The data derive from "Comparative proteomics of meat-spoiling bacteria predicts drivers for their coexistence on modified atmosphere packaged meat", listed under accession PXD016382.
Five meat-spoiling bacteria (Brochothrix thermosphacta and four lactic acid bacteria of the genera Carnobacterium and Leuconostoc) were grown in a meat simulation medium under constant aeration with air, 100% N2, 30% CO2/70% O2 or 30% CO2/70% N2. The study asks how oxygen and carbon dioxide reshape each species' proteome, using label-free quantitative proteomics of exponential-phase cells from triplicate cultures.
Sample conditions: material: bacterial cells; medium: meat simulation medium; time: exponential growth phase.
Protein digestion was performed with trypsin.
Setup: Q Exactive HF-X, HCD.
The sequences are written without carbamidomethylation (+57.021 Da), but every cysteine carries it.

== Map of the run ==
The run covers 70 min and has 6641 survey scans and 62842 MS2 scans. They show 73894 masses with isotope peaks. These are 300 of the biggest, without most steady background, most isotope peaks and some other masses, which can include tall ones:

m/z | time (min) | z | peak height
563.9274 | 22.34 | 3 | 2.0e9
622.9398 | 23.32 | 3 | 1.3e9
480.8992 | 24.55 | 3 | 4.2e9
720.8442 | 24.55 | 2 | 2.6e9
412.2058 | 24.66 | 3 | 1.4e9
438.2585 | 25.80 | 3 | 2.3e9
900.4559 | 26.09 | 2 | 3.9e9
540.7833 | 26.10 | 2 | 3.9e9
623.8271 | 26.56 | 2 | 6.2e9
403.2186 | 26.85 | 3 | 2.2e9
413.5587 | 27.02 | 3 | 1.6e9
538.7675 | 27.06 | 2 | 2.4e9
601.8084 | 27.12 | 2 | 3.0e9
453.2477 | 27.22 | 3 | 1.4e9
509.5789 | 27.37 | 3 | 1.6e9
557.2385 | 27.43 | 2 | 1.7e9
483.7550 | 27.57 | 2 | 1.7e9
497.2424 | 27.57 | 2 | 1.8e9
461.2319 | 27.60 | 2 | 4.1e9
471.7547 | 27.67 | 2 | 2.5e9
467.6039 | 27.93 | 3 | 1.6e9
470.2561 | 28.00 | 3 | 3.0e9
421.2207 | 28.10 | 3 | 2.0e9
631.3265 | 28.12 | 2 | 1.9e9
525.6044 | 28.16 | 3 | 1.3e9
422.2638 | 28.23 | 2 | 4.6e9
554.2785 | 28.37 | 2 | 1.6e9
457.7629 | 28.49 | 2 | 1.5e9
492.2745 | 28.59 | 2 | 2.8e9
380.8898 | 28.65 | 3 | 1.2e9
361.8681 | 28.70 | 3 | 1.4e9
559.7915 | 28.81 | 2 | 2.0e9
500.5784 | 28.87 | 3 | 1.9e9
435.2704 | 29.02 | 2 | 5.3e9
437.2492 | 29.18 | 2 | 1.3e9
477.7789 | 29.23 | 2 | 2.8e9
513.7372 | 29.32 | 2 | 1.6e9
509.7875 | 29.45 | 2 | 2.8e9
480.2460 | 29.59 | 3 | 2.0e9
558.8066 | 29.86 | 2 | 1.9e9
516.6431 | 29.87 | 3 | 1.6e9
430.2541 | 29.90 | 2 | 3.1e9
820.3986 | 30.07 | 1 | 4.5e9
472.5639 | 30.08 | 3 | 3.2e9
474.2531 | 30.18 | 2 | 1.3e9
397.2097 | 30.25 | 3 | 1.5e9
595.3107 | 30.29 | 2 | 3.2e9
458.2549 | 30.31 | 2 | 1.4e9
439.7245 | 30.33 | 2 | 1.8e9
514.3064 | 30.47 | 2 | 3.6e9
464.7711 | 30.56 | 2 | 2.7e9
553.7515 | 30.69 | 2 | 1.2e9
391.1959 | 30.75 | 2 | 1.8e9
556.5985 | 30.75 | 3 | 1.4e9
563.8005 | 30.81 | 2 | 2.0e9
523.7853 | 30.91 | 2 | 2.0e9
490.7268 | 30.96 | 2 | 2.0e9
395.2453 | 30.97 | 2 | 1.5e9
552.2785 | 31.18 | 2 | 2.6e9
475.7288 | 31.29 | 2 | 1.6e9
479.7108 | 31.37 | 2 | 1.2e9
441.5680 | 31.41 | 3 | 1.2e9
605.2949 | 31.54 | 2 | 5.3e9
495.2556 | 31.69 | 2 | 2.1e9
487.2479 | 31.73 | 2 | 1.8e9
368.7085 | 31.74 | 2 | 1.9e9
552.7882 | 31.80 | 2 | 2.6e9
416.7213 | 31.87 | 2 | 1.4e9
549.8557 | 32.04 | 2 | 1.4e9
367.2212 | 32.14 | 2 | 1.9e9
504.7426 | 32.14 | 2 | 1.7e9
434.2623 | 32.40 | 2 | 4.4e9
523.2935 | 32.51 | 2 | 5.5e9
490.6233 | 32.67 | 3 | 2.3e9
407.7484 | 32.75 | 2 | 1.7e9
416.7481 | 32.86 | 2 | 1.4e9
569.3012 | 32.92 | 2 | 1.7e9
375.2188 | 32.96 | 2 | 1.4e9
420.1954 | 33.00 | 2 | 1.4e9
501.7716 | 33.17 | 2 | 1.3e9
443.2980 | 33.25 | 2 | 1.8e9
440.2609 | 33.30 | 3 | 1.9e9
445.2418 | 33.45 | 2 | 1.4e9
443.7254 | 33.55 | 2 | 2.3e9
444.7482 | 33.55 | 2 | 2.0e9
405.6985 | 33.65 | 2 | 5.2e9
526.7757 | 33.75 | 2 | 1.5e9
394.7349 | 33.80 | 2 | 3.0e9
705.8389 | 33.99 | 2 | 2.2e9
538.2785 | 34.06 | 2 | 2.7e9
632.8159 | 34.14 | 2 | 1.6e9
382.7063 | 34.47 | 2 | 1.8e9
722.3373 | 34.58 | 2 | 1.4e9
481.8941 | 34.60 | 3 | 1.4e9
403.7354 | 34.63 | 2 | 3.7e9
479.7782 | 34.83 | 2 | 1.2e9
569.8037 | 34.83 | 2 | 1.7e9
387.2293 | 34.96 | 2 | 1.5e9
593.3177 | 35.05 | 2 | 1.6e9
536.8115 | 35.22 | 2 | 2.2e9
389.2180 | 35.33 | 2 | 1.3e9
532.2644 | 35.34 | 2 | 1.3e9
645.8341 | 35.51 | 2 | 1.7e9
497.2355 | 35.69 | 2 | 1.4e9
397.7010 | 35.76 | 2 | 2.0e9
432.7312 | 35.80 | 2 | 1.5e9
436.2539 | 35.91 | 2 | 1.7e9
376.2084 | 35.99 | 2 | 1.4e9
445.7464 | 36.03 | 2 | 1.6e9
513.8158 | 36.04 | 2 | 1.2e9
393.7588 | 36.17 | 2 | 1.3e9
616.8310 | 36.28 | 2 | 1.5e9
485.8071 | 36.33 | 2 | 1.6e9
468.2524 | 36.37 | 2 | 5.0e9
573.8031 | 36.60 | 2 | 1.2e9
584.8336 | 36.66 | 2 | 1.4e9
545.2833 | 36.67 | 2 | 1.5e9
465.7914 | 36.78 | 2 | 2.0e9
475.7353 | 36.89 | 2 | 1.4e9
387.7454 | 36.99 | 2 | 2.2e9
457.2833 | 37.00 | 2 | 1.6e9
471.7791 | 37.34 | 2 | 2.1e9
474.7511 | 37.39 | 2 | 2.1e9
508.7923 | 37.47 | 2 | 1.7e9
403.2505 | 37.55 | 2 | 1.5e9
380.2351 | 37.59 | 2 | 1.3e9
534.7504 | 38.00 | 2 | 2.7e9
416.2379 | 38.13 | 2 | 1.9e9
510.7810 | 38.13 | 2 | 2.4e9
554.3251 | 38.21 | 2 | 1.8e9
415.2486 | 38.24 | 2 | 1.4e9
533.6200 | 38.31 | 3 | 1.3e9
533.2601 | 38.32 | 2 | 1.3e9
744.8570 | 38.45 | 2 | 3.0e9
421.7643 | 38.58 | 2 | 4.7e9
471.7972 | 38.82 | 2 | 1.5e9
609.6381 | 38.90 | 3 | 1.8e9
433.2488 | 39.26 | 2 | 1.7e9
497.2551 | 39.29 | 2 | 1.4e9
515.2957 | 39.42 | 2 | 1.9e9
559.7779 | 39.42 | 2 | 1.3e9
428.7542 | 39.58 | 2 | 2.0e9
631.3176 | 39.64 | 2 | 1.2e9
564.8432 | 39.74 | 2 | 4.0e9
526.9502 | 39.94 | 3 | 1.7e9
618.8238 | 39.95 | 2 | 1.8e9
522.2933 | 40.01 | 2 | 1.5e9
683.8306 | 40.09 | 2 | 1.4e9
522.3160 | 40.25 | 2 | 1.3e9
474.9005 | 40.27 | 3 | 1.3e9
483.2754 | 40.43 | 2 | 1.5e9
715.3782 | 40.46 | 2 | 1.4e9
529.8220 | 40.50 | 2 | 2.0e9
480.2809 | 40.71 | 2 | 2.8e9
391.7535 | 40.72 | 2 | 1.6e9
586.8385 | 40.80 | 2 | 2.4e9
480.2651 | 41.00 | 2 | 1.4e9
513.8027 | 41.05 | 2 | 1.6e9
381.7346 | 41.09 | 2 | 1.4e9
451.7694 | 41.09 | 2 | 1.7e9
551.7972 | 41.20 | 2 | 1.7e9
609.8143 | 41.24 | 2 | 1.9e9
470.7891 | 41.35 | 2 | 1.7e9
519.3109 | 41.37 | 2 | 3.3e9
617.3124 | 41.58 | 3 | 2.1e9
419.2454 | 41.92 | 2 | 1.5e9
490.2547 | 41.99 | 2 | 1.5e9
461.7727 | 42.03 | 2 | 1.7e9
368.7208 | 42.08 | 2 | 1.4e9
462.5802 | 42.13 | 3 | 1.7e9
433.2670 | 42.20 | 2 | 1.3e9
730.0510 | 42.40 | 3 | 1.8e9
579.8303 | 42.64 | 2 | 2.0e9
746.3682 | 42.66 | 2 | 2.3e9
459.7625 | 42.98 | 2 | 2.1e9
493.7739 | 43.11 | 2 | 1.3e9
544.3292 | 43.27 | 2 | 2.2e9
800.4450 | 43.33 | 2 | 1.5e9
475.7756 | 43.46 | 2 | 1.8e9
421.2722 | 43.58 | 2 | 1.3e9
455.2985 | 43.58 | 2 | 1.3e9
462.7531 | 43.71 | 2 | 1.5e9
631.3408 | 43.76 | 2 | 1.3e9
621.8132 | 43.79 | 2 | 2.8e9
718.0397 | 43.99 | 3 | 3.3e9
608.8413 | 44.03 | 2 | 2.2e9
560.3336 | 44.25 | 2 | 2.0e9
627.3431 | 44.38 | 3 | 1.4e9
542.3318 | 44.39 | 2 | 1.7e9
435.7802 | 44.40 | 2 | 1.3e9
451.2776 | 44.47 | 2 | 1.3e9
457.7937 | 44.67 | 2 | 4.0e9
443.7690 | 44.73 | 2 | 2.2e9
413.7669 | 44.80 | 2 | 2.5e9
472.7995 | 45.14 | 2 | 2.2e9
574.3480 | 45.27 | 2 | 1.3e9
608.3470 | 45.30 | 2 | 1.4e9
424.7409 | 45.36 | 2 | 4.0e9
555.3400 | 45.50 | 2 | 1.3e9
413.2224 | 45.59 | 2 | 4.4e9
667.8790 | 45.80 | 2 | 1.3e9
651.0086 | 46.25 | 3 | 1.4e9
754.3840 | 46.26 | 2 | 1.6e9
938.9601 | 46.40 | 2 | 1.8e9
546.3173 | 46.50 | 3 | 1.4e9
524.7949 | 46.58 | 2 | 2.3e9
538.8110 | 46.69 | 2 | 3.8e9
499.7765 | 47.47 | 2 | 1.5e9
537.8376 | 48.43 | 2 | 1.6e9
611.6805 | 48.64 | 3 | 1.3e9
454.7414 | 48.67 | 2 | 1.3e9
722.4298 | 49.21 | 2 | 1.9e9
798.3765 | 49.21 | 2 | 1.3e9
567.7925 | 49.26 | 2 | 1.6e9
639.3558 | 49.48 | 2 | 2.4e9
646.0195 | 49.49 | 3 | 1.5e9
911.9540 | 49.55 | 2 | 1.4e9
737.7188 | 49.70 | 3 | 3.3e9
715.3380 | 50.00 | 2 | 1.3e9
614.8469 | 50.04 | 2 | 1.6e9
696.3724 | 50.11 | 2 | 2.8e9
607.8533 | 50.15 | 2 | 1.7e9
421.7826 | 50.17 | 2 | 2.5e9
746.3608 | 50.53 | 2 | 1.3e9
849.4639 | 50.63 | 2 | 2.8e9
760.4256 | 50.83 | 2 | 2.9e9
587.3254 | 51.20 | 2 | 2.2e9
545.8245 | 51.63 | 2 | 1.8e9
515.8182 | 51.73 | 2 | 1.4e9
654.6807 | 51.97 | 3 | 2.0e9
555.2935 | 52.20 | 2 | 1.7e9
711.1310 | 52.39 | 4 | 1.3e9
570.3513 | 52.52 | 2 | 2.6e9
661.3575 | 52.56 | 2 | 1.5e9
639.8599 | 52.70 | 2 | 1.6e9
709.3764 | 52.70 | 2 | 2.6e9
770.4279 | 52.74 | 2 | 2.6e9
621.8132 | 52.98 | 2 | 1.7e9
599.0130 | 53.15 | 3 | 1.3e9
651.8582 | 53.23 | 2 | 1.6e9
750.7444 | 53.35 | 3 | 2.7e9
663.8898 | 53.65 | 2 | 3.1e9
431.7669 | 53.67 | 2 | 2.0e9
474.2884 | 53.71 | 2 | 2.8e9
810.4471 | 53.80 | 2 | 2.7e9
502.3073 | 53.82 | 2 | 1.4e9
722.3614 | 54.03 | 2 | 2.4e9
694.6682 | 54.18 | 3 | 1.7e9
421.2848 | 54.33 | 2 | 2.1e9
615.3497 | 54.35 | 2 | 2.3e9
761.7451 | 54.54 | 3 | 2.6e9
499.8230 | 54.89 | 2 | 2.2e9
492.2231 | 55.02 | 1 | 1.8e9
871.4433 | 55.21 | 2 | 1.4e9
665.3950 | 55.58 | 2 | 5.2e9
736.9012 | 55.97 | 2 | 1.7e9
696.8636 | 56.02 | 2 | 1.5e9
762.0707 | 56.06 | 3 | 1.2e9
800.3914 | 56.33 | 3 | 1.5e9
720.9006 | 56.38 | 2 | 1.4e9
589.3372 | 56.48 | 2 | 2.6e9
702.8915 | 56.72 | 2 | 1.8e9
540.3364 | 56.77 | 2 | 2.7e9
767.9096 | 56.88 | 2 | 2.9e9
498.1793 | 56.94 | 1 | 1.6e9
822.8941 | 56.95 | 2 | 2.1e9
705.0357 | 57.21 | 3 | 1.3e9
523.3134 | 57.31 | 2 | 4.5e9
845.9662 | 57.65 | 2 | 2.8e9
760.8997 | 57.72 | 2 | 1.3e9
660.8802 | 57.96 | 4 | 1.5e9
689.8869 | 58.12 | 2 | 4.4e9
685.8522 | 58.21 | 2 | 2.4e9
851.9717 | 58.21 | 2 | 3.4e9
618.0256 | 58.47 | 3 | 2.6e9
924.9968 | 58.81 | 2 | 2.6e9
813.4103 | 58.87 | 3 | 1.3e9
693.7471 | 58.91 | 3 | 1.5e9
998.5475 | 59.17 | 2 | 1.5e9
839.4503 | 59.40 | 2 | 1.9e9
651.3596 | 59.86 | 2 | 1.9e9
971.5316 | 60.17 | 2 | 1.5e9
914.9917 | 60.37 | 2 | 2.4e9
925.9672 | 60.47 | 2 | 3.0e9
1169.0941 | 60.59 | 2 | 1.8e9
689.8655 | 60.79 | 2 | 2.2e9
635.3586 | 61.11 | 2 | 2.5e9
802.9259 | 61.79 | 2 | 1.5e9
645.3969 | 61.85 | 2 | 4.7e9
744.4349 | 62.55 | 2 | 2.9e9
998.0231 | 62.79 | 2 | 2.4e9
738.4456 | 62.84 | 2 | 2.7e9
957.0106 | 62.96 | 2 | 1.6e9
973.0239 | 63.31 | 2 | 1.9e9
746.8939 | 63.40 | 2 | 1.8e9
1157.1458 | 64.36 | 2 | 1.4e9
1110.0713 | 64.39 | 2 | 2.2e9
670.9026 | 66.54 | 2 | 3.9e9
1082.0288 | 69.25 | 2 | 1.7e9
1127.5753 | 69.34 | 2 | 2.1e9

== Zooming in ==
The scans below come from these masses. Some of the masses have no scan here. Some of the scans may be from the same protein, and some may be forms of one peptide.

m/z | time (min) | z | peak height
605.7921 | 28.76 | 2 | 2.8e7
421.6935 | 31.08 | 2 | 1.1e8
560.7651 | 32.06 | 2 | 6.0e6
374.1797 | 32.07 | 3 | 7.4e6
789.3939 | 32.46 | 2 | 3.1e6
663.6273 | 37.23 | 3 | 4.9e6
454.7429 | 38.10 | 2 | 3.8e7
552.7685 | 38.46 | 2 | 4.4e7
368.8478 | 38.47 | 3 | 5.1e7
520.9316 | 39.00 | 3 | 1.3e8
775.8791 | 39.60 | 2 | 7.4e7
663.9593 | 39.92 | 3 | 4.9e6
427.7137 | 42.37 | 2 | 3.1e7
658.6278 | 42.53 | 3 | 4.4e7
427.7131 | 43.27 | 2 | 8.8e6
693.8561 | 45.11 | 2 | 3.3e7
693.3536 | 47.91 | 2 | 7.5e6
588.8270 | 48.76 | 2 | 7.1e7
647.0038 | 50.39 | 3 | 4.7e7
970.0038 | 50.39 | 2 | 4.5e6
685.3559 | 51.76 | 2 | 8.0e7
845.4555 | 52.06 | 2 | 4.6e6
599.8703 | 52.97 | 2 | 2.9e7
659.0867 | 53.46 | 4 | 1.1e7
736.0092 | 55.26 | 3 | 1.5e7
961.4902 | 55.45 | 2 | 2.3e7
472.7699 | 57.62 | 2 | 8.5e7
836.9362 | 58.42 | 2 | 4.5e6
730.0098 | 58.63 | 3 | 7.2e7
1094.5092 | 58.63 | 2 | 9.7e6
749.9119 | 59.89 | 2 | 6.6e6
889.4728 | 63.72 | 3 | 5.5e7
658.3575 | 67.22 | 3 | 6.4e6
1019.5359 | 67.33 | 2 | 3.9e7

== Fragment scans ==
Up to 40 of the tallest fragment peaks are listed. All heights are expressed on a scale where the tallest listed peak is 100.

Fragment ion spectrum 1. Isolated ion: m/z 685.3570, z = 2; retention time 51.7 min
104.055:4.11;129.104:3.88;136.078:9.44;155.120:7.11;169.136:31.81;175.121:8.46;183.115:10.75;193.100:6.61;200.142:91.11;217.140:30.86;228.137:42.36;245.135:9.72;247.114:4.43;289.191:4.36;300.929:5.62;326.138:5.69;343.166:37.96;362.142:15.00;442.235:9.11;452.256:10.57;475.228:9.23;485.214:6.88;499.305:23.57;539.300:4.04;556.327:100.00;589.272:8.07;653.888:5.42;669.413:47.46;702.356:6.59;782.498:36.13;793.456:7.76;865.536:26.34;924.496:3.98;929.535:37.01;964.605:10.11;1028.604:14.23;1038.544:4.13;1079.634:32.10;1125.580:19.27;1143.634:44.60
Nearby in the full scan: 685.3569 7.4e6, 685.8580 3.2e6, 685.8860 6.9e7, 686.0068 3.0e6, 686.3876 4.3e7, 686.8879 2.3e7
Sequence: LMSNMDLIYAAK (confidence 0.90)
From: Ethanolamine ammonia-lyase large subunit (eutB, A0AAW9JR96)
Peak identities:
- 200.14: y2-H2O
- 217.14: a2
- 1125.58: y10
- 452.26: y4
- 245.14: b2
- 136.08: immonium Y
- 793.46: y7
- 289.19: y3
- 1038.54: y9
- 104.06: immonium M
- 924.50: y8
- 129.10: y1-H2O
Probable second peptide in the scan: NIDVM[+15.9949]LLGPQVR (2+, m/z 685.89): y1 175.12, b2 228.14, b3 343.17, b4 442.24, y4 499.31, y5 556.33, b5 589.27, y6 669.41, b6 702.36, y7 782.50, y8 929.54, y9 1028.60, y10 1143.63

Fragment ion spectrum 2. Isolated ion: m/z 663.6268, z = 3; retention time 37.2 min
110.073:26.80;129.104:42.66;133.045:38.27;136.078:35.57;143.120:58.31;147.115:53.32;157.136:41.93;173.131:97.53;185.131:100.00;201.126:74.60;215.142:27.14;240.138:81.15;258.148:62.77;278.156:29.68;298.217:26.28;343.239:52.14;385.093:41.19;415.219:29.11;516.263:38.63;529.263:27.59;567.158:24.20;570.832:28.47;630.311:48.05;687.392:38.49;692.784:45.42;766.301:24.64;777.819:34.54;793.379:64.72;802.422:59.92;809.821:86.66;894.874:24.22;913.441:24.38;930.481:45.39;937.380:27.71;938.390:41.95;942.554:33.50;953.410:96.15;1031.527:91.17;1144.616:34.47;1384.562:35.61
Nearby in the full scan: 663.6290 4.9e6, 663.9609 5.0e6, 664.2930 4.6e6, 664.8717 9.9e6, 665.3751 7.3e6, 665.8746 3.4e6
Sequence: LSGISM[+15.9949]GCDVCYTNHMK (confidence 0.99)
From: Ethanolamine ammonia-lyase large subunit (eutB, A0AAW9JR96)
Peak identities:
- 173.13: a2
- 953.41: y7
- 809.82: y13^2
- 240.14: b3-H2O
- 201.13: b2
- 793.38: y6
- 258.15: b3
- 147.12: y1
- 630.31: y5
- 692.78: y11^2
- 129.10: y1-H2O
- 938.39: y16^2
- 133.05: immonium C(cam)
- 1384.56: y11
- 136.08: immonium Y
- 777.82: y13-CH4SO^2
- 278.16: y2
- 415.22: y3
- 937.38: b9
- 529.26: y4
- 110.07: immonium H
- 766.30: y12^2
- 894.87: y15^2

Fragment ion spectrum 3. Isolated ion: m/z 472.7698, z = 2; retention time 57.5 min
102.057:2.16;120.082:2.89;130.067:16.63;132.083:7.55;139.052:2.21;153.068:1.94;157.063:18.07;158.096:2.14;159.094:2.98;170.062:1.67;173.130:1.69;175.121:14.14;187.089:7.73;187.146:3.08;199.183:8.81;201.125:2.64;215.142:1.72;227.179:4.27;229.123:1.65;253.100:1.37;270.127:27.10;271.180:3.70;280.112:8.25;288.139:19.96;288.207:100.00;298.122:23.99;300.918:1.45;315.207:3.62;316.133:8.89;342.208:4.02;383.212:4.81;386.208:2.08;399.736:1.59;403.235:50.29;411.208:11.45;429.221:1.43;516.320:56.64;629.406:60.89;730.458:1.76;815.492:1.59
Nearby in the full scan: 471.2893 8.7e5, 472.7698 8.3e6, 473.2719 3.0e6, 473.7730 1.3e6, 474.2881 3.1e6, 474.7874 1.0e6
Sequence: EWLLDLR (confidence 0.99)
From: Ethanolamine ammonia-lyase large subunit (eutB, A0AAW9JR96)
Peak identities:
- 288.21: y2
- 629.41: y5
- 516.32: y4
- 403.24: y3
- 298.12: b2-H2O
- 288.14: a2
- 175.12: y1
- 411.21: b3-H2O
- 316.13: b2
- 199.18: LL-CO internal
- 227.18: LL internal
- 342.21: LLD internal
- 271.18: y2-NH3
- 315.21: y5^2
- 159.09: immonium W
- 201.13: LD-CO internal
- 102.06: a1
- 158.10: y1-NH3
- 386.21: y3-NH3
- 229.12: LD internal
- 815.49: y6
- 399.74: y6-NH3^2
- 429.22: b3

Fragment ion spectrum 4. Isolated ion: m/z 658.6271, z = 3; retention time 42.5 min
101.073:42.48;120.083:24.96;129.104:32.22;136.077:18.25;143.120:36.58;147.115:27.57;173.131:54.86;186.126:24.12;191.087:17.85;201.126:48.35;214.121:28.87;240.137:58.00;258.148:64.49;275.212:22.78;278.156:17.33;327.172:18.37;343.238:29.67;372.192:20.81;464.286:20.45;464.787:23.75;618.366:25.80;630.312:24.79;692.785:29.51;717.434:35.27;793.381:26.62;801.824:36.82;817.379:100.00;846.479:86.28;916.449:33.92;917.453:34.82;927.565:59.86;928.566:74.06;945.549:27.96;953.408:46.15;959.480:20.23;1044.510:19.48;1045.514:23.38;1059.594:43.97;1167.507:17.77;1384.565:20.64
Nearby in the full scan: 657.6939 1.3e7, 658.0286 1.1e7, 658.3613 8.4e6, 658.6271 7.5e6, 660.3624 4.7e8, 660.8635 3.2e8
Sequence: LSGISMGCDVCYTNHMK as its M+1 isotope (confidence 0.99)
From: Ethanolamine ammonia-lyase large subunit (eutB, A0AAW9JR96)
Peak identities:
- 258.15: b3
- 240.14: b3-H2O
- 173.13: a2
- 201.13: b2
- 953.41: y7
- 801.82: y13^2
- 129.10: y1-H2O
- 692.79: y11^2
- 147.12: y1
- 793.38: y6
- 630.31: y5
- 1384.57: y11
- 136.08: immonium Y
- 1167.51: y9
- 278.16: y2

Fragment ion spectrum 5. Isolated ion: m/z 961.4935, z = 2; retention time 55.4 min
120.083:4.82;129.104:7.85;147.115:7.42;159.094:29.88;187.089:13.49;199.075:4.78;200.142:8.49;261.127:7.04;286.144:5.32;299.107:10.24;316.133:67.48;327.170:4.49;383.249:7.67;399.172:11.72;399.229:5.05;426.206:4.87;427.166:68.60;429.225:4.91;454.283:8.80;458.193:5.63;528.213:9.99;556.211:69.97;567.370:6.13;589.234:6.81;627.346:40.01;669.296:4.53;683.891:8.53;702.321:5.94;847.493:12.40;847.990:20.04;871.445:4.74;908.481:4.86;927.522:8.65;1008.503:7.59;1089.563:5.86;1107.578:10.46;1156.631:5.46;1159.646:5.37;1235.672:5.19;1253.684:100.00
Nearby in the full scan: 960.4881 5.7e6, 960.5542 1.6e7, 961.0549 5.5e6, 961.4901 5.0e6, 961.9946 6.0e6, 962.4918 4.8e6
Sequence: [-17.0265]-QEWEIPTQTCVLAHVK (confidence 0.99)
From: Ethanolamine ammonia-lyase large subunit (eutB, A0AAW9JR96)
Peak identities:
- 1253.68: y11
- 556.21: b4
- 427.17: b3
- 316.13: EW internal
- 627.35: y11^2
- 159.09: immonium W
- 399.17: a3
- 528.21: a4
- 454.28: y4
- 927.52: y8
- 683.89: y12^2
- 129.10: y1-H2O
- 383.25: y3
- 147.12: y1
- 567.37: y5
- 1156.63: y10
- 1235.67: y11-H2O
- 669.30: b5
- 327.17: PTQ internal

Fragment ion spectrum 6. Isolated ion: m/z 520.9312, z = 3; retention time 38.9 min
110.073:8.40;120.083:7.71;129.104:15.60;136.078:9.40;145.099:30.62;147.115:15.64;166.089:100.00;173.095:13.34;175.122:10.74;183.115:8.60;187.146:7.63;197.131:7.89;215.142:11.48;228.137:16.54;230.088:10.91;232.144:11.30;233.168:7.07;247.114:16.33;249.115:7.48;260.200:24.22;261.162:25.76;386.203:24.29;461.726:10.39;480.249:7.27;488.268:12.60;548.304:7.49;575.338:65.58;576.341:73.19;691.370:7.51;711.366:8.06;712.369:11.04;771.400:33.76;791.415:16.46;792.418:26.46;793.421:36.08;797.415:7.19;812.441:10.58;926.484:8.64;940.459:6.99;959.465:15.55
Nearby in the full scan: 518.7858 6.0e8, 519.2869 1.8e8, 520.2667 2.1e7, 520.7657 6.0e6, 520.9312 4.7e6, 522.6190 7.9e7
Sequence: TANTTIGMPGHFSAR (confidence 0.90)
From: Ethanolamine ammonia-lyase large subunit (eutB, A0AAW9JR96)
Peak identities:
- 771.40: y7
- 145.10: a2
- 386.20: y7^2
- 959.47: y9
- 173.10: b2
- 175.12: y1
- 110.07: immonium H
- 120.08: immonium F

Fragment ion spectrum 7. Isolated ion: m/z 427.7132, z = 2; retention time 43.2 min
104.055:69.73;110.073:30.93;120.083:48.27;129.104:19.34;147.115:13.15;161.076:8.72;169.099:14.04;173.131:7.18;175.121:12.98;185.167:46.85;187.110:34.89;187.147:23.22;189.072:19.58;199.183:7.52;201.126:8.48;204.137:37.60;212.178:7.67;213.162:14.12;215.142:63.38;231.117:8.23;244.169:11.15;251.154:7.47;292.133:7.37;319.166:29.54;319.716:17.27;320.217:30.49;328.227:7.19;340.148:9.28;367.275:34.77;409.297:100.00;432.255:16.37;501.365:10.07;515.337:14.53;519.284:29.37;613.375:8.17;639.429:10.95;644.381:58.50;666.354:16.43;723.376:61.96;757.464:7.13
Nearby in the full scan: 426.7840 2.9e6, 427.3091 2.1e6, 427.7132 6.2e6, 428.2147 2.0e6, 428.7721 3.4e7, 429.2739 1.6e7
Sequence: MGFSIN[+0.9840]GK (confidence 0.99)
From: Ethanolamine ammonia-lyase large subunit (eutB, A0AAW9JR96)
Peak identities:
- 104.06: immonium M
- 723.38: y7
- 120.08: immonium F
- 204.14: y2
- 187.11: y2-NH3
- 319.17: y3
- 519.28: y5
- 189.07: b2
- 129.10: y1-H2O
- 666.35: y6
- 432.26: y4
- 147.12: y1
- 161.08: a2
- 292.13: GFS internal

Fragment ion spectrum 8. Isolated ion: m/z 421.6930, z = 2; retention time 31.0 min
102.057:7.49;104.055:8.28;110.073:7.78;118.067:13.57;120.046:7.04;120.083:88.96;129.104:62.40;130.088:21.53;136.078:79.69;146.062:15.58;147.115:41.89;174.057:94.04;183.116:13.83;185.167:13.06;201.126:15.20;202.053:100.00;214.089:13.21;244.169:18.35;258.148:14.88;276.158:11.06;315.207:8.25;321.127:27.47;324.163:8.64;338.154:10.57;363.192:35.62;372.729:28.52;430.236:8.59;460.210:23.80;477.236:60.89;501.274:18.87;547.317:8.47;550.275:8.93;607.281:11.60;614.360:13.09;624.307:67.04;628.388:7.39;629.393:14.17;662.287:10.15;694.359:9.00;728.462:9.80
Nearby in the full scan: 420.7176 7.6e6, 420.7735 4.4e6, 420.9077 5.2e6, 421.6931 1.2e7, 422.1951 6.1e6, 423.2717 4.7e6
Sequence: unidentified

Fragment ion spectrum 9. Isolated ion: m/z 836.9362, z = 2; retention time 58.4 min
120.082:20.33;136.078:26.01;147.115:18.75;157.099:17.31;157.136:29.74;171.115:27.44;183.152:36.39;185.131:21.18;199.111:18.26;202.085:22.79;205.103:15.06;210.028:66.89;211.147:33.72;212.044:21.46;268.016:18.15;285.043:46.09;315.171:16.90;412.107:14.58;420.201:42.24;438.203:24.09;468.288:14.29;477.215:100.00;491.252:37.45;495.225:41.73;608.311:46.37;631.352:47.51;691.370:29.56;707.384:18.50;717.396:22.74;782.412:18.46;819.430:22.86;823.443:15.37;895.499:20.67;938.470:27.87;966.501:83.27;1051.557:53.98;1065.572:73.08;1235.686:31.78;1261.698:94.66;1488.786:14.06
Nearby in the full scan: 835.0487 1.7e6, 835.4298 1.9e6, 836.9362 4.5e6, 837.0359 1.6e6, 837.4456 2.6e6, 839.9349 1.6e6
Sequence: [-17.0265]-QGAPTGLVFQSIAGSEK (confidence 0.90)
From: Ethanolamine ammonia-lyase large subunit (eutB, A0AAW9JR96)
Peak identities:
- 477.22: b6-H2O
- 966.50: y9
- 1065.57: y10
- 608.31: b7
- 495.23: b6
- 491.25: y5
- 1235.69: y12
- 157.14: IA-CO internal
- 691.37: y7
- 171.12: GL internal
- 438.20: b5
- 819.43: y8
- 717.40: y14^2
- 185.13: IA internal
- 120.08: immonium F
- 147.12: y1
- 707.38: b8
- 199.11: PT internal
- 468.29: PTGLV internal

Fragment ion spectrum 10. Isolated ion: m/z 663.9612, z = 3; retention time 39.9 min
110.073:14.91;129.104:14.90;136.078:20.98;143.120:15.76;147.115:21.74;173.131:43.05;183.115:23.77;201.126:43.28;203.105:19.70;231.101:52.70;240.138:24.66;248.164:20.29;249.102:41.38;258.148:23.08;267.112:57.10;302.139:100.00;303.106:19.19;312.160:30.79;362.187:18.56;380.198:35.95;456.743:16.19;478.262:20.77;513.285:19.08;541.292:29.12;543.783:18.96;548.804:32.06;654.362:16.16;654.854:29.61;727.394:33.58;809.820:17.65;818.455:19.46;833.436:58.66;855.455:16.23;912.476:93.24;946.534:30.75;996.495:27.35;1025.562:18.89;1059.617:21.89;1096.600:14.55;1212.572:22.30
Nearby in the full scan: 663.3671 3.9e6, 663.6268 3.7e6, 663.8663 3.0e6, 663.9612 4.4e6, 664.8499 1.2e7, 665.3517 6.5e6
Sequence: no confident match

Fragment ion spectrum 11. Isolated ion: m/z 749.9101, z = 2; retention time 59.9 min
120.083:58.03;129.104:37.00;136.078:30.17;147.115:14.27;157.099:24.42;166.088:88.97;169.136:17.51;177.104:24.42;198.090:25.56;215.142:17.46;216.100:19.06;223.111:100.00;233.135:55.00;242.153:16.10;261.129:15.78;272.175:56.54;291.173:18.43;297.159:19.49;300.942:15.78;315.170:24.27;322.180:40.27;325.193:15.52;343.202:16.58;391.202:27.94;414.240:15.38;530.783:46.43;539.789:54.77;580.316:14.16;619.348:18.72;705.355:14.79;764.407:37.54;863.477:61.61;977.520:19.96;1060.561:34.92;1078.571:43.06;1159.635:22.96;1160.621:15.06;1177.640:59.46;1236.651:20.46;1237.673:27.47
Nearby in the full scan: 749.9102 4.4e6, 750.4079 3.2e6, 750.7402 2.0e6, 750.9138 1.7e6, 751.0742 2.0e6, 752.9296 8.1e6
Sequence: KFDPYLVNTVVGF (confidence 0.99)
From: Ethanolamine ammonia-lyase large subunit (eutB, A0AAW9JR96)
Peak identities:
- 223.11: y2
- 166.09: y1
- 863.48: b7
- 1177.64: b10
- 120.08: immonium F
- 539.79: b9^2
- 530.78: b9-H2O^2
- 1078.57: b9
- 322.18: y3
- 764.41: b6
- 129.10: VG-CO internal
- 1060.56: b9-H2O
- 136.08: immonium Y
- 391.20: b3
- 198.09: NT-H2O internal
- 157.10: VG internal
- 315.17: VNT internal
- 1159.64: b10-H2O
- 977.52: b8
- 297.16: VNT-H2O internal
- 216.10: NT internal
- 261.13: PY internal
- 414.24: VNTV internal
- 1160.62: b10-NH3
- 580.32: b10-H2O^2

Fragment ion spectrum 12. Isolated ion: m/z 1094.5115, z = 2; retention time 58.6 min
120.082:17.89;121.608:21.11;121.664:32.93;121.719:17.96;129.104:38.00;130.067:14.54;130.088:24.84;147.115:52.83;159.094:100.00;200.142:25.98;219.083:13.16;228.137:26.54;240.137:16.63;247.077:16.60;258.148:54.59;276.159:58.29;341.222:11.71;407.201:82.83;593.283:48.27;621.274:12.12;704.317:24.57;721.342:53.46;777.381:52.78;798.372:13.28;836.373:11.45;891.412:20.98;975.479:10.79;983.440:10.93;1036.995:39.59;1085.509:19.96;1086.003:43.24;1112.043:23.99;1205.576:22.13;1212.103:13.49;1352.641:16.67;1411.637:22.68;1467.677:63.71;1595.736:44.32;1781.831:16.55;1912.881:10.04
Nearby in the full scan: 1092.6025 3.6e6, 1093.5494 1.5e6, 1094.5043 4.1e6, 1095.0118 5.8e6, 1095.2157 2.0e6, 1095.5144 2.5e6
Sequence: DMFNLRPTTEFDQWMEK (confidence 0.99)
From: Ethanolamine ammonia-lyase large subunit (eutB, A0AAW9JR96)
Peak identities:
- 159.09: immonium W
- 407.20: y3
- 1467.68: b12
- 276.16: y2
- 258.15: y2-H2O
- 721.34: y5
- 147.12: y1
- 777.38: b6
- 593.28: y4
- 1595.74: b13
- 1086.00: precursor-NH3^2
- 1037.00: y16^2
- 129.10: y1-H2O
- 228.14: NL internal
- 200.14: NL-CO internal
- 130.09: y1-NH3
- 704.32: y5-NH3
- 1411.64: y11
- 1205.58: b10
- 891.41: b14^2
- 1085.51: precursor-H2O^2
- 120.08: immonium F
- 1352.64: b11
- 247.08: b2
- 1781.83: b14
- 798.37: b13^2
- 219.08: a2
- 621.27: b5
- 836.37: y6
- 983.44: y7
- 975.48: b8

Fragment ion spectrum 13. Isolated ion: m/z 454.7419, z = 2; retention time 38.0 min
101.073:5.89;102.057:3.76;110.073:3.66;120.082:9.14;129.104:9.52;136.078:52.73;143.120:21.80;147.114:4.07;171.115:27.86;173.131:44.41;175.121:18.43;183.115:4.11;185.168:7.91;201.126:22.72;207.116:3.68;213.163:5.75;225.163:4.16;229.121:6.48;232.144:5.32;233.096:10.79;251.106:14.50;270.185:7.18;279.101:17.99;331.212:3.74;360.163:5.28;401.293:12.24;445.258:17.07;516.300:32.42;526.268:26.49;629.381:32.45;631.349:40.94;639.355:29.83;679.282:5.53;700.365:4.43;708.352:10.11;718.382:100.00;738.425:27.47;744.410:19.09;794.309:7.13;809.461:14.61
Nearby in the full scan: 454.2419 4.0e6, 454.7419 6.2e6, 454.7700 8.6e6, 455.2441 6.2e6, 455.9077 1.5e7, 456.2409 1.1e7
Sequence: TVMEVMAK (confidence 0.45)
From: Ethanolamine ammonia-lyase large subunit (eutB, A0AAW9JR96), if the peptide is right
Peak identities:
- 173.13: a2
- 201.13: b2
- 708.35: y6
- 183.12: b2-H2O
- 147.11: y1

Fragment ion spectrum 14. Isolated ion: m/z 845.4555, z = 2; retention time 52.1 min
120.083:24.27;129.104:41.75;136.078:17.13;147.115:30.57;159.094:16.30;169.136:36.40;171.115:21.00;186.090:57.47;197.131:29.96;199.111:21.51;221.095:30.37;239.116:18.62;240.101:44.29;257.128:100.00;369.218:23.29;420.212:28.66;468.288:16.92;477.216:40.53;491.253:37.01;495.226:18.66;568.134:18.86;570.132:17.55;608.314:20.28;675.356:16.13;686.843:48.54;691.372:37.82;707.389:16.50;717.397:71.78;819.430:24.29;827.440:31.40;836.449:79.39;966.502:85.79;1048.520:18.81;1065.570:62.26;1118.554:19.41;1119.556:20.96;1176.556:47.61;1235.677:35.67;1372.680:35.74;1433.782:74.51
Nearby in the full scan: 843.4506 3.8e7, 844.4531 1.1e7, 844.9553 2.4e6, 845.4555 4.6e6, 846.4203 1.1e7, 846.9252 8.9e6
Relative to scan 9, this peptide measures about 17.04 Da heavier. The peaks in common include scan 9's y1, y5, y7, y8, y9, y10, y12 and y14^2.
Sequence: QGAPTGLVFQSIAGSEK (confidence 0.99)
From: Ethanolamine ammonia-lyase large subunit (eutB, A0AAW9JR96)
Peak identities:
- 257.13: b3
- 966.50: y9
- 836.45: precursor-H2O^2
- 1433.78: y14
- 717.40: y14^2
- 1065.57: y10
- 186.09: b2
- 240.10: b3-NH3
- 129.10: y1-H2O
- 691.37: y7
- 491.25: y5
- 1235.68: y12
- 147.12: y1
- 420.21: y4
- 819.43: y8
- 120.08: immonium F
- 369.22: PTGL internal
- 199.11: PT internal
- 171.12: GL internal
- 608.31: b7-NH3
- 495.23: b6-NH3
- 239.12: b3-H2O
- 468.29: PTGLV internal

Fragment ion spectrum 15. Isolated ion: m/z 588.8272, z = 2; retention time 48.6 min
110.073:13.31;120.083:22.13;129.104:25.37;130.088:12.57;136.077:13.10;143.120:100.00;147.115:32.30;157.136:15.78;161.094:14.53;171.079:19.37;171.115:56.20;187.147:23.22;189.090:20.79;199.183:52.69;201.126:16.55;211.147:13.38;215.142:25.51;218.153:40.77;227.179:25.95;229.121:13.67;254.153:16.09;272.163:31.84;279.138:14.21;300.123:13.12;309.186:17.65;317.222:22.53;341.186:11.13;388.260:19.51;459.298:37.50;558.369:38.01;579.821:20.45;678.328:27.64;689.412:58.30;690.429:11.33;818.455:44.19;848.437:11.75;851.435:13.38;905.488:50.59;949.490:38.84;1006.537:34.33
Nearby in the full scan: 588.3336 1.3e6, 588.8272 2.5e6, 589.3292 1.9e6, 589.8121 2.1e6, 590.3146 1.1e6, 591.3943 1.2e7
Sequence: GLTSEMVAAVAK (confidence 0.99)
From: Ethanolamine ammonia-lyase large subunit (eutB, A0AAW9JR96)
Peak identities:
- 143.12: a2
- 689.41: y7
- 171.12: b2
- 905.49: y9
- 818.46: y8
- 218.15: y2
- 558.37: y6
- 459.30: y5
- 1006.54: y10
- 147.12: y1
- 272.16: b3
- 215.14: LT internal
- 129.10: y1-H2O
- 187.15: LT-CO internal
- 317.22: y3
- 189.09: TS internal
- 579.82: precursor-H2O^2
- 388.26: y4
- 171.08: TS-H2O internal
- 201.13: y2-NH3
- 254.15: b3-H2O
- 161.09: TS-CO internal
- 130.09: y1-NH3
- 341.19: b4-H2O

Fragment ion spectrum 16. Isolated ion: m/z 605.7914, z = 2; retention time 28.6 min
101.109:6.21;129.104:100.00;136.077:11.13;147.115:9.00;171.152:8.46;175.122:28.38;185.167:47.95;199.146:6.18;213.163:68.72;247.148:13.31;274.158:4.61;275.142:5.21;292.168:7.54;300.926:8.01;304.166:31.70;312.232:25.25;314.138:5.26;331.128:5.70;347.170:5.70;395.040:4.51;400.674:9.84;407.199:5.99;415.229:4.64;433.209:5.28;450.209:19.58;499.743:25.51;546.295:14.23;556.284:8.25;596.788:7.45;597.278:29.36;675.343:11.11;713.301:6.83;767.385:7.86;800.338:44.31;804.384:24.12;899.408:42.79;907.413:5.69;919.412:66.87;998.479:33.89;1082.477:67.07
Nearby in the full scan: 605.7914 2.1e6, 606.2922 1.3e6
Sequence: no confident match

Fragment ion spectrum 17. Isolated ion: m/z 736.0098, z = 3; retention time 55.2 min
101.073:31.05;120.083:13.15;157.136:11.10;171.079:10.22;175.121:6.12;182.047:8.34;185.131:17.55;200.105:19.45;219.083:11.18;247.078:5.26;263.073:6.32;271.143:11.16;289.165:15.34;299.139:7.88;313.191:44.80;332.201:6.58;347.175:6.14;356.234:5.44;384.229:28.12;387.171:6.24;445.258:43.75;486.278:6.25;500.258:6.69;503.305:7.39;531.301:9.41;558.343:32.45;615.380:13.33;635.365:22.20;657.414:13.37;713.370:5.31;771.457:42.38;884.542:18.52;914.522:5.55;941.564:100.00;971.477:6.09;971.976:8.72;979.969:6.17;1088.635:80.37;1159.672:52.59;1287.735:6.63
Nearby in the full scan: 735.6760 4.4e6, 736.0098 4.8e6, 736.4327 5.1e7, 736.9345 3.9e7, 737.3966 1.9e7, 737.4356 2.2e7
Sequence: none found

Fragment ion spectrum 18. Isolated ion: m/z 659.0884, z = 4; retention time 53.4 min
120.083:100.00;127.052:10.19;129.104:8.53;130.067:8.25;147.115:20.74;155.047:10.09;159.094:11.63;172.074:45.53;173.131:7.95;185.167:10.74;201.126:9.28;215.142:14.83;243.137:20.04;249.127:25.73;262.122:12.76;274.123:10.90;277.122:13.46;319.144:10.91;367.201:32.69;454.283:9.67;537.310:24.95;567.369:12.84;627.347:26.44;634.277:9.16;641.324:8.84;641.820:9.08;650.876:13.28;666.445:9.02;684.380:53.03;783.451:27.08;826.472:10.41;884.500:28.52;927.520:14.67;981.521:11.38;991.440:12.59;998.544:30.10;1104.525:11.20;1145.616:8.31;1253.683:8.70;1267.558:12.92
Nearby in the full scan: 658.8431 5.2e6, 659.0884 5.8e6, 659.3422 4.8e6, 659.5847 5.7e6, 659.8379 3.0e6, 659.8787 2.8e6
Against scan 5, the neutral mass is about 711.35 Da heavier. Recurring here: scan 5's y1, y4, y5, y8, y11 and y11^2. Shifted by that mass: scan 5's b4 to 1267.56 (b9 here).
Sequence: FEDFRQEWEIPTQTCVLAHVK (confidence 0.90)
From: Ethanolamine ammonia-lyase large subunit (eutB, A0AAW9JR96)
Peak identities:
- 120.08: immonium F
- 627.35: y11^2
- 249.13: a2
- 147.12: y1
- 927.52: y8
- 277.12: b2
- 1267.56: b9
- 567.37: y5
- 159.09: immonium W
- 826.47: y7
- 454.28: y4
- 634.28: b9^2
- 666.45: y6
- 1253.68: y11
- 129.10: y1-H2O
Probable second peptide in the scan: GNFNTVFGIGYK (2+, m/z 658.84): b2 172.07, b3 319.14, y3 367.20, y5 537.31, y6 684.38, y7 783.45, y8 884.50, y9 998.54, y10 1145.62

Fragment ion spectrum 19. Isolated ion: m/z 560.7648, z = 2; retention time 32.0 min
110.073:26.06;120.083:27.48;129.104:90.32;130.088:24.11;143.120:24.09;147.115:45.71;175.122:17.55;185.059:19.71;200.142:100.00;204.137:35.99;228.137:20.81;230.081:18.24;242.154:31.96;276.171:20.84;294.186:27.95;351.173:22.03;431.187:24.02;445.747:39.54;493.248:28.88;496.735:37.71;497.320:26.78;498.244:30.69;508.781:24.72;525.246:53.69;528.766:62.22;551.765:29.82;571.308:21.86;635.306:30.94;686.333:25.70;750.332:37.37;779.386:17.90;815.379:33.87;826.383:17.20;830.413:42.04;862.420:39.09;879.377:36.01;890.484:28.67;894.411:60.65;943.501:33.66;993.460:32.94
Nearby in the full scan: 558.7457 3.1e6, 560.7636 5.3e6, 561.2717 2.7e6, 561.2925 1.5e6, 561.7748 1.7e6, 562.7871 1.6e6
Sequence: AGLEDHFM[+15.9949]GK (confidence 0.99)
From: Ethanolamine ammonia-lyase large subunit (eutB, A0AAW9JR96)
Peak identities:
- 129.10: y1-H2O
- 528.77: precursor-CH4SO^2
- 525.25: y9^2
- 147.12: y1
- 496.74: y8^2
- 750.33: y6
- 879.38: y7
- 204.14: y2
- 815.38: y7-CH4SO
- 242.15: b3
- 635.31: y5
- 498.24: y4
- 551.77: precursor-H2O^2
- 493.25: y9-CH4SO^2
- 120.08: immonium F
- 110.07: immonium H
- 686.33: y6-CH4SO
- 130.09: y1-NH3
- 431.19: y7-H2O^2
- 351.17: y3
- 571.31: y5-CH4SO

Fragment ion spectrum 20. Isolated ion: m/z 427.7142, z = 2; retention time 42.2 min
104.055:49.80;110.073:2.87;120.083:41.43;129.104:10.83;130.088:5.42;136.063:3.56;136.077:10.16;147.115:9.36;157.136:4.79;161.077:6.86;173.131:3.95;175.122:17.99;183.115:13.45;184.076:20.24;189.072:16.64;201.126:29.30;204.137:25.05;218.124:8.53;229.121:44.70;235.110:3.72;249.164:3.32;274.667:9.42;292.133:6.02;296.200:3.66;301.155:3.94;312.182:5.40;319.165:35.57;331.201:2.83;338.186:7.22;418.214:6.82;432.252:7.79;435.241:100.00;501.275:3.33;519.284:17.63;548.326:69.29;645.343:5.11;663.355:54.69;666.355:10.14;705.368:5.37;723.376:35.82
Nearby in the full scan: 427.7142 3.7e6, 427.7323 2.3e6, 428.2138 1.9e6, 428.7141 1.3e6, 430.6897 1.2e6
Same precursor as scan 7. Shared peaks include that scan's b2, y1, y2, y3, y4, y5, y6 and y7.
Sequence: MGFSIN[+0.9840]GK (confidence 0.99)
From: Ethanolamine ammonia-lyase large subunit (eutB, A0AAW9JR96)
Peak identities:
- 104.06: immonium M
- 120.08: immonium F
- 723.38: y7
- 319.17: y3
- 204.14: y2
- 519.28: y5
- 189.07: b2
- 129.10: y1-H2O
- 666.36: y6
- 147.12: y1
- 432.25: y4
- 161.08: a2
- 292.13: GFS internal
- 130.09: y1-NH3
- 705.37: y7-H2O
- 301.16: y3-H2O
- 501.28: y5-H2O

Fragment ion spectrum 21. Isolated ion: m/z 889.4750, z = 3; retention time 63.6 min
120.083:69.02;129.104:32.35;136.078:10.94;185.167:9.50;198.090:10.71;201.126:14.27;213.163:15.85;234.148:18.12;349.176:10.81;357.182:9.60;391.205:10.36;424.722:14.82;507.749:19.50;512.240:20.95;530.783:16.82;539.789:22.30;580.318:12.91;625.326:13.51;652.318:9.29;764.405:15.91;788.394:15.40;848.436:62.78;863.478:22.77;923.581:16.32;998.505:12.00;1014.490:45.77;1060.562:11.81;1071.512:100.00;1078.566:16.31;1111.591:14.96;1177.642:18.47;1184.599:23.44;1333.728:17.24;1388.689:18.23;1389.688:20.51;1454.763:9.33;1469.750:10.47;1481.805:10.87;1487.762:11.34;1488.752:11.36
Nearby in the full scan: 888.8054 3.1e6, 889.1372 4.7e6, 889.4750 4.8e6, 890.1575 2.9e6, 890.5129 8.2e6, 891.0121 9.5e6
Sequence: KFDPYLVNTVVGFIGPEYLYDSK as its M+2 isotope (confidence 0.98)
From: Ethanolamine ammonia-lyase large subunit (eutB, A0AAW9JR96)
Peak identities:
- 1071.51: y9
- 120.08: immonium F
- 1014.49: y8
- 129.10: y1-H2O
- 1184.60: y10
- 863.48: b7
- 539.79: b9^2
- 512.24: y4
- 1389.69: y12+i
- 507.75: y8^2
- 1177.64: b10
- 1388.69: y12
- 234.15: y2
- 1333.73: b12
- 530.78: b9-H2O^2
- 1078.57: b9
- 764.41: b6
- 213.16: LV internal
- 788.39: y6
- 201.13: TV internal
- 625.33: y5
- 580.32: b10-H2O^2
- 1060.56: b9-H2O
- 1487.76: y13
- 136.08: immonium Y
- 349.18: y3
- 1469.75: y13-H2O
- 391.21: b3
- 185.17: LV-CO internal

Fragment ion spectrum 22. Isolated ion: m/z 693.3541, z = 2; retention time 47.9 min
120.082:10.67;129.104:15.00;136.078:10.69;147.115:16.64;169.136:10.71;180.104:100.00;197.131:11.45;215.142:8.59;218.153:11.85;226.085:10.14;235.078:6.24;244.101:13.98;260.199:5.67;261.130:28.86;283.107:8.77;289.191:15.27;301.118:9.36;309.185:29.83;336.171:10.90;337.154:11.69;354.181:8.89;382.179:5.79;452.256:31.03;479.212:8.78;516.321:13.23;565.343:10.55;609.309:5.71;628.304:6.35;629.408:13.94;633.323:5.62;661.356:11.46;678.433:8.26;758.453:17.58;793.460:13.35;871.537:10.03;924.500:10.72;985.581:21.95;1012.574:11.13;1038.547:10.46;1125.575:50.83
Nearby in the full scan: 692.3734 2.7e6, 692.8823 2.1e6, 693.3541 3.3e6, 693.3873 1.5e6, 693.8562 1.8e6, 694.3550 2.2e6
Compared with scan 1, this peptide measures about 15.99 Da heavier. Shared peaks include that scan's y3, y4, y7, y8, y9 and y10. Moved by the same mass: scan 1's b2 to 261.13.
Sequence: LM[+15.9949]SNMDLIYAAK (confidence 0.99)
From: Ethanolamine ammonia-lyase large subunit (eutB, A0AAW9JR96)
Peak identities:
- 1125.58: y10
- 452.26: y4
- 261.13: b2
- 147.12: y1
- 289.19: y3
- 129.10: y1-H2O
- 793.46: y7
- 218.15: y2
- 661.36: precursor-CH4SO^2
- 197.13: b2-CH4SO
- 924.50: y8
- 136.08: immonium Y
- 565.34: y5
- 1038.55: y9
- 678.43: y6

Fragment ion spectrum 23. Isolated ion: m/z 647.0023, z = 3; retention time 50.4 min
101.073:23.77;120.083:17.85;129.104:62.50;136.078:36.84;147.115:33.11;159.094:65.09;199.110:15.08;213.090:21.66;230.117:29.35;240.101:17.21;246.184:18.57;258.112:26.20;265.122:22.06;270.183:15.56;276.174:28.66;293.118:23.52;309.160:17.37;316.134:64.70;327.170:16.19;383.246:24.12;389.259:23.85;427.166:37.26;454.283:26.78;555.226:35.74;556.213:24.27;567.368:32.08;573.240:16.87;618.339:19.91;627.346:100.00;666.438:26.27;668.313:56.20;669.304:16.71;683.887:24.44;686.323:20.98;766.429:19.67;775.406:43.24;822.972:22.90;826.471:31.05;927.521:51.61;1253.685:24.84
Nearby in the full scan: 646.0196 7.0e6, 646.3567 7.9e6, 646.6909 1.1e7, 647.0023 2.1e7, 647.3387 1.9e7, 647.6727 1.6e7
Against scan 5, this peptide measures about 17.01 Da heavier. Shared peaks include that scan's y1, y3, y4, y5, y8, y11, y11^2 and y12^2. Moved by the same mass: that scan's b5 to 686.32.
Sequence: QEWEIPTQTCVLAHVK (confidence 0.99)
From: Ethanolamine ammonia-lyase large subunit (eutB, A0AAW9JR96)
Peak identities:
- 627.35: y11^2
- 159.09: immonium W
- 316.13: EW internal
- 129.10: y1-H2O
- 668.31: b5-H2O
- 927.52: y8
- 427.17: b3-NH3
- 555.23: b4-H2O
- 147.12: y1
- 567.37: y5
- 826.47: y7
- 230.12: a2
- 454.28: y4
- 666.44: y6
- 258.11: b2
- 1253.69: y11
- 683.89: y12^2
- 556.21: b4-NH3
- 383.25: y3
- 101.07: a1
- 686.32: b5
- 618.34: y11-H2O^2
- 246.18: y2
- 309.16: PTQ-H2O internal
- 240.10: b2-H2O
- 573.24: b4
- 327.17: PTQ internal
- 199.11: PT internal

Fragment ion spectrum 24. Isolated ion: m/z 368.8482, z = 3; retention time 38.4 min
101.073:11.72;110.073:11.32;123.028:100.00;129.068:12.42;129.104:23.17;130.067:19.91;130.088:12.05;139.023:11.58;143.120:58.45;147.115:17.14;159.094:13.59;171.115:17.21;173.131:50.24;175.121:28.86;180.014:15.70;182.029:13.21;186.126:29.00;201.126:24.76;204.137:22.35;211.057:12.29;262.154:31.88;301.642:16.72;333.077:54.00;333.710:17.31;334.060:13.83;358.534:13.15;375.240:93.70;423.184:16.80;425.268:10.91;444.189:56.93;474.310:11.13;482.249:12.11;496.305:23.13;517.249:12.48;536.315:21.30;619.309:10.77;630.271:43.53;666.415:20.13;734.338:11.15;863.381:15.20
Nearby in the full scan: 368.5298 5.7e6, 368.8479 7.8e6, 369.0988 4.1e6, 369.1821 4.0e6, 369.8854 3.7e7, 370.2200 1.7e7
Relative to scan 19, the neutral mass is about 15.99 Da lighter. Shared peaks include that scan's y1 and y2. Shifted by that mass, divided by the ion's charge: scan 19's y4 to 482.25, y5 to 619.31, y6 to 734.34, y7 to 863.38, y9^2 to 517.25.
Sequence: AGLEDHFMGK (confidence 0.99)
From: Ethanolamine ammonia-lyase large subunit (eutB, A0AAW9JR96)
Peak identities:
- 186.13: y2-H2O
- 129.10: y1-H2O
- 204.14: y2
- 147.12: y1
- 301.64: y5-NH3^2
- 863.38: y7
- 517.25: y9^2
- 129.07: b2
- 482.25: y4
- 130.09: y1-NH3
- 101.07: a2
- 110.07: immonium H
- 734.34: y6
- 619.31: y5
Probable second peptide in the scan: DRGDWVISR (3+, m/z 368.53): y1 175.12, y2 262.15, y3 375.24, b4 444.19, y4 474.31, b5 630.27

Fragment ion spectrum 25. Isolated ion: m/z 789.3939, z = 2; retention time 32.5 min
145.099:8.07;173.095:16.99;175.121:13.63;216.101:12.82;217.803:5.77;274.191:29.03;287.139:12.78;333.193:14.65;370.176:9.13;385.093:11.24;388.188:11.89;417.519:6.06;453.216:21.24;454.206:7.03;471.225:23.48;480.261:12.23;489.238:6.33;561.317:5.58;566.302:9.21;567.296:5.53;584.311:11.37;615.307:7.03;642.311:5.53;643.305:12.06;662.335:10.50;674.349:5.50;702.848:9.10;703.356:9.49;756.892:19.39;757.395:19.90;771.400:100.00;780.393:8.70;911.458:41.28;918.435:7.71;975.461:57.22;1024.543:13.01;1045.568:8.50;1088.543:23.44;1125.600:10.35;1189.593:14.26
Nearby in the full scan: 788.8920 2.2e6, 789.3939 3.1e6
Sequence: TANTTIGM[+15.9949]PGHFSAR as its M+1 isotope (confidence 0.99)
From: Ethanolamine ammonia-lyase large subunit (eutB, A0AAW9JR96)
Peak identities:
- 771.40: y7
- 975.46: y9
- 911.46: y9-CH4SO
- 471.23: b5-H2O
- 1088.54: y10
- 757.40: precursor-CH4SO^2+i
- 756.89: precursor-CH4SO^2
- 173.10: b2
- 333.19: y3
- 1189.59: y11
- 175.12: y1
- 1024.54: y10-CH4SO
- 216.10: NT internal
- 287.14: b3
- 480.26: y4
- 388.19: b4
- 584.31: b6-H2O
- 1125.60: y11-CH4SO
- 370.18: b4-H2O
- 702.85: y13^2
- 145.10: a2
- 918.44: y8
- 489.24: b5
- 674.35: y6

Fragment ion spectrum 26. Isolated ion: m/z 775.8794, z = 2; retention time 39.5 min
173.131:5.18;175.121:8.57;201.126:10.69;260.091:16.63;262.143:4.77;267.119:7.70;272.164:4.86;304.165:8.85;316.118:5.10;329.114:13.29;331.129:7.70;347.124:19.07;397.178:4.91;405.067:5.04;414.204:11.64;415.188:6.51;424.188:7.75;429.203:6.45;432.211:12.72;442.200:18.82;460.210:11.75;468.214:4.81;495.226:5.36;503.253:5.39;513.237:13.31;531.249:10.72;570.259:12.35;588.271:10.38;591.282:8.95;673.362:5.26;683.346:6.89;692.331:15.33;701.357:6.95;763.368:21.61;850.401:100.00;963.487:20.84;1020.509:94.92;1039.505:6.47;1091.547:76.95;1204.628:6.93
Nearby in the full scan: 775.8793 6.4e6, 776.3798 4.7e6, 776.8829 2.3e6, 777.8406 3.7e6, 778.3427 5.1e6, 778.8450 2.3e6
Sequence: SGDSLAGISATSAEER (confidence 0.99)
From: Ethanolamine ammonia-lyase large subunit (eutB, A0AAW9JR96)
Peak identities:
- 850.40: y8
- 1020.51: y10
- 1091.55: y11
- 763.37: y7
- 963.49: y9
- 347.12: b4
- 442.20: b5-H2O
- 260.09: b3
- 692.33: y6
- 513.24: b6-H2O
- 329.11: b4-H2O
- 570.26: b7-H2O
- 460.21: b5
- 531.25: b6
- 201.13: SL internal
- 588.27: b7
- 591.28: y5
- 304.17: y2
- 175.12: y1
- 701.36: b8
- 1204.63: y12
- 683.35: b8-H2O
- 503.25: a6
- 673.36: a8
- 173.13: SL-CO internal
- 272.16: SLA internal

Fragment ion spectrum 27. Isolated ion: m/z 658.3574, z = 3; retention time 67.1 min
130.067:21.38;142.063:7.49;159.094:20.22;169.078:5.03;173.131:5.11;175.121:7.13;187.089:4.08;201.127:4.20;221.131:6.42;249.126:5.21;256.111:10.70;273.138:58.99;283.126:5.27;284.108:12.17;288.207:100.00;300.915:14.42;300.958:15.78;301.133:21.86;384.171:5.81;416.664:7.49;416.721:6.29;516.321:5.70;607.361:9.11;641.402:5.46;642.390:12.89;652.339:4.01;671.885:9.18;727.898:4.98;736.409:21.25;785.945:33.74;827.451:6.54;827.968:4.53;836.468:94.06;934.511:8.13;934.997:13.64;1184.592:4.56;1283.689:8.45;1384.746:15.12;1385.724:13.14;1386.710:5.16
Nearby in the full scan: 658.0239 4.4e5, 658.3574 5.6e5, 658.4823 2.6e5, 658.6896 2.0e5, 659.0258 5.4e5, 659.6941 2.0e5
Sequence: NWTVEELREWLLDLR as its M+1 isotope (confidence 0.99)
From: Ethanolamine ammonia-lyase large subunit (eutB, A0AAW9JR96)
Peak identities:
- 288.21: y2
- 836.47: y13^2
- 273.14: a2
- 785.95: y12^2
- 301.13: b2
- 736.41: y11^2
- 159.09: immonium W
- 284.11: b2-NH3
- 671.89: y10^2
- 607.36: y9^2
- 175.12: y1
- 384.17: b3-H2O
- 516.32: y4
- 283.13: b2-H2O
- 173.13: TV-CO internal
- 727.90: y11-NH3^2
- 201.13: TV internal

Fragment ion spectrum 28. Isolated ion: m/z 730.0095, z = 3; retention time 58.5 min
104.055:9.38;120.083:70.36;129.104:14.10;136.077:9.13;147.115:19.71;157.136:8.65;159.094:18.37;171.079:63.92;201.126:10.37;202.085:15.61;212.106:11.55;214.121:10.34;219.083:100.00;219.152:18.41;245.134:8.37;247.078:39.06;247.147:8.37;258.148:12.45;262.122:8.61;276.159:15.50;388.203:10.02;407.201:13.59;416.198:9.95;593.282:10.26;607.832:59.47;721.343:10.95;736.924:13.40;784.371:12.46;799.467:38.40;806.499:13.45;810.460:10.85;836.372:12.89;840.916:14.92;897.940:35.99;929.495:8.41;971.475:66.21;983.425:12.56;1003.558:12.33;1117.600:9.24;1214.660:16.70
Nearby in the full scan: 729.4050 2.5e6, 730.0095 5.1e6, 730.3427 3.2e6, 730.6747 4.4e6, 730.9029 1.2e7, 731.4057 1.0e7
The same neutral mass as scan 12, at another charge and at about the same time. Recurring here: scan 12's b2, y1, y2, y3, y4, y5 and y6.
Sequence: DMFNLRPTTEFDQWMEK (confidence 0.99)
From: Ethanolamine ammonia-lyase large subunit (eutB, A0AAW9JR96)
Peak identities:
- 219.08: a2
- 120.08: immonium F
- 971.48: y15^2
- 247.08: b2
- 897.94: y14^2
- 147.12: y1
- 159.09: immonium W
- 276.16: y2
- 840.92: y13^2
- 129.10: y1-H2O
- 407.20: y3
- 836.37: y6
- 784.37: y12^2
- 258.15: y2-H2O
- 721.34: y5
- 593.28: y4
- 104.06: immonium M
- 262.12: FN internal
Probable second peptide in the scan: VFPNGFPAELLEK (2+, m/z 730.90): b2 247.15, y7 799.47, y9 1003.56, y10 1117.60, y11 1214.66

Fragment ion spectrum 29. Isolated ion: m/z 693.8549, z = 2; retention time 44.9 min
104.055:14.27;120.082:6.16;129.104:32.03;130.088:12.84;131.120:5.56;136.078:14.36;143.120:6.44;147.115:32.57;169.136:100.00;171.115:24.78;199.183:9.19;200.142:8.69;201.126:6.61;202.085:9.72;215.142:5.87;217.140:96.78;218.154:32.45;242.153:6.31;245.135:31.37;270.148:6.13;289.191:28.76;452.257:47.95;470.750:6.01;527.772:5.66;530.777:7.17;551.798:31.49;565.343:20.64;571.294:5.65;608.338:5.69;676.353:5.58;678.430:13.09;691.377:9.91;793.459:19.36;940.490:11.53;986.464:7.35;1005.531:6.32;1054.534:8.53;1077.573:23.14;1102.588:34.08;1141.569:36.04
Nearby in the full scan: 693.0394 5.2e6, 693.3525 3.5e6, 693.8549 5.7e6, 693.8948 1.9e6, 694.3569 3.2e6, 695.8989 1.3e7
Sequence: LMSNM[+15.9949]DLIYAAK as its M+1 isotope (confidence 0.99)
From: Ethanolamine ammonia-lyase large subunit (eutB, A0AAW9JR96)
Peak identities:
- 217.14: a2
- 452.26: y4
- 1141.57: y10
- 147.12: y1
- 218.15: y2
- 129.10: y1-H2O
- 245.14: b2
- 289.19: y3
- 1077.57: y10-CH4SO
- 565.34: y5
- 793.46: y7
- 136.08: immonium Y
- 104.06: immonium M
- 678.43: y6
- 130.09: y1-NH3
- 940.49: y8
- 202.09: SN internal
- 200.14: y2-H2O
- 1054.53: y9
- 201.13: y2-NH3
- 470.75: y8^2
- 527.77: y9^2
- 571.29: y10^2

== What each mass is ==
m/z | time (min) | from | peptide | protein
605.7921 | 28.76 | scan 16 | unlabelled | -
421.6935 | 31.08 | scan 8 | unlabelled | -
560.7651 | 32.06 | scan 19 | AGLEDHFM[+15.9949]GK | eutB
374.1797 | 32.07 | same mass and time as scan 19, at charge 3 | AGLEDHFM[+15.9949]GK | eutB
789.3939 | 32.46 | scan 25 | TANTTIGM[+15.9949]PGHFSAR as its M+1 isotope | eutB
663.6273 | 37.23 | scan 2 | LSGISM[+15.9949]GCDVCYTNHMK | eutB
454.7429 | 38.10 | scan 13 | TVMEVMAK (only a guess) | eutB, if the peptide is right
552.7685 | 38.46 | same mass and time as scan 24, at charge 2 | AGLEDHFMGK | eutB
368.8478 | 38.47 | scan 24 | AGLEDHFMGK | eutB
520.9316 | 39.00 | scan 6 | TANTTIGMPGHFSAR | eutB
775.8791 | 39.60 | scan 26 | SGDSLAGISATSAEER | eutB
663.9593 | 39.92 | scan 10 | unlabelled | -
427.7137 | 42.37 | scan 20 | MGFSIN[+0.9840]GK | eutB
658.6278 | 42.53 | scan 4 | LSGISMGCDVCYTNHMK as its M+1 isotope | eutB
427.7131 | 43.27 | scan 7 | MGFSIN[+0.9840]GK | eutB
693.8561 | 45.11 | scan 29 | LMSNM[+15.9949]DLIYAAK as its M+1 isotope | eutB
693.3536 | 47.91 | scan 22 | LM[+15.9949]SNMDLIYAAK | eutB
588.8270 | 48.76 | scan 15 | GLTSEMVAAVAK | eutB
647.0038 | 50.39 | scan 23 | QEWEIPTQTCVLAHVK | eutB
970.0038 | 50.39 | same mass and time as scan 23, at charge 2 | QEWEIPTQTCVLAHVK | eutB
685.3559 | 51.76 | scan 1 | LMSNMDLIYAAK | eutB
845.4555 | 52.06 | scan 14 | QGAPTGLVFQSIAGSEK | eutB
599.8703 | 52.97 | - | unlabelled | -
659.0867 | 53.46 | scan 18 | FEDFRQEWEIPTQTCVLAHVK | eutB
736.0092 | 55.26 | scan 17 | unlabelled | -
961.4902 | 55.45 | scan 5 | [-17.0265]-QEWEIPTQTCVLAHVK | eutB
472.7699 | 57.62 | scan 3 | EWLLDLR | eutB
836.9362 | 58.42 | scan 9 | [-17.0265]-QGAPTGLVFQSIAGSEK | eutB
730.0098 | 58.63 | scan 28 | DMFNLRPTTEFDQWMEK | eutB
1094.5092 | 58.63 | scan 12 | DMFNLRPTTEFDQWMEK | eutB
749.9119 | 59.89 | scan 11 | KFDPYLVNTVVGF | eutB
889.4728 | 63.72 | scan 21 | KFDPYLVNTVVGFIGPEYLYDSK as its M+2 isotope | eutB
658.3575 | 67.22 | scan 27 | NWTVEELREWLLDLR as its M+1 isotope | eutB
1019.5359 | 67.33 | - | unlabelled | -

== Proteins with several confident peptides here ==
- Scans 1, 2, 3, 4, 5, 6, 7, 9, 11, 12, 14, 15, 18, 19, 20, 21, 22, 23, 24, 25, 26, 27, 28 and 29: 15 peptides of Ethanolamine ammonia-lyase large subunit (eutB, A0AAW9JR96). These scans cover residues 29-44, 90-104, 116-139, 146-160, 209-229, 237-253, 317-339, 344-370 and 417-441 of its 455 residues. Scan 13 may belong here too.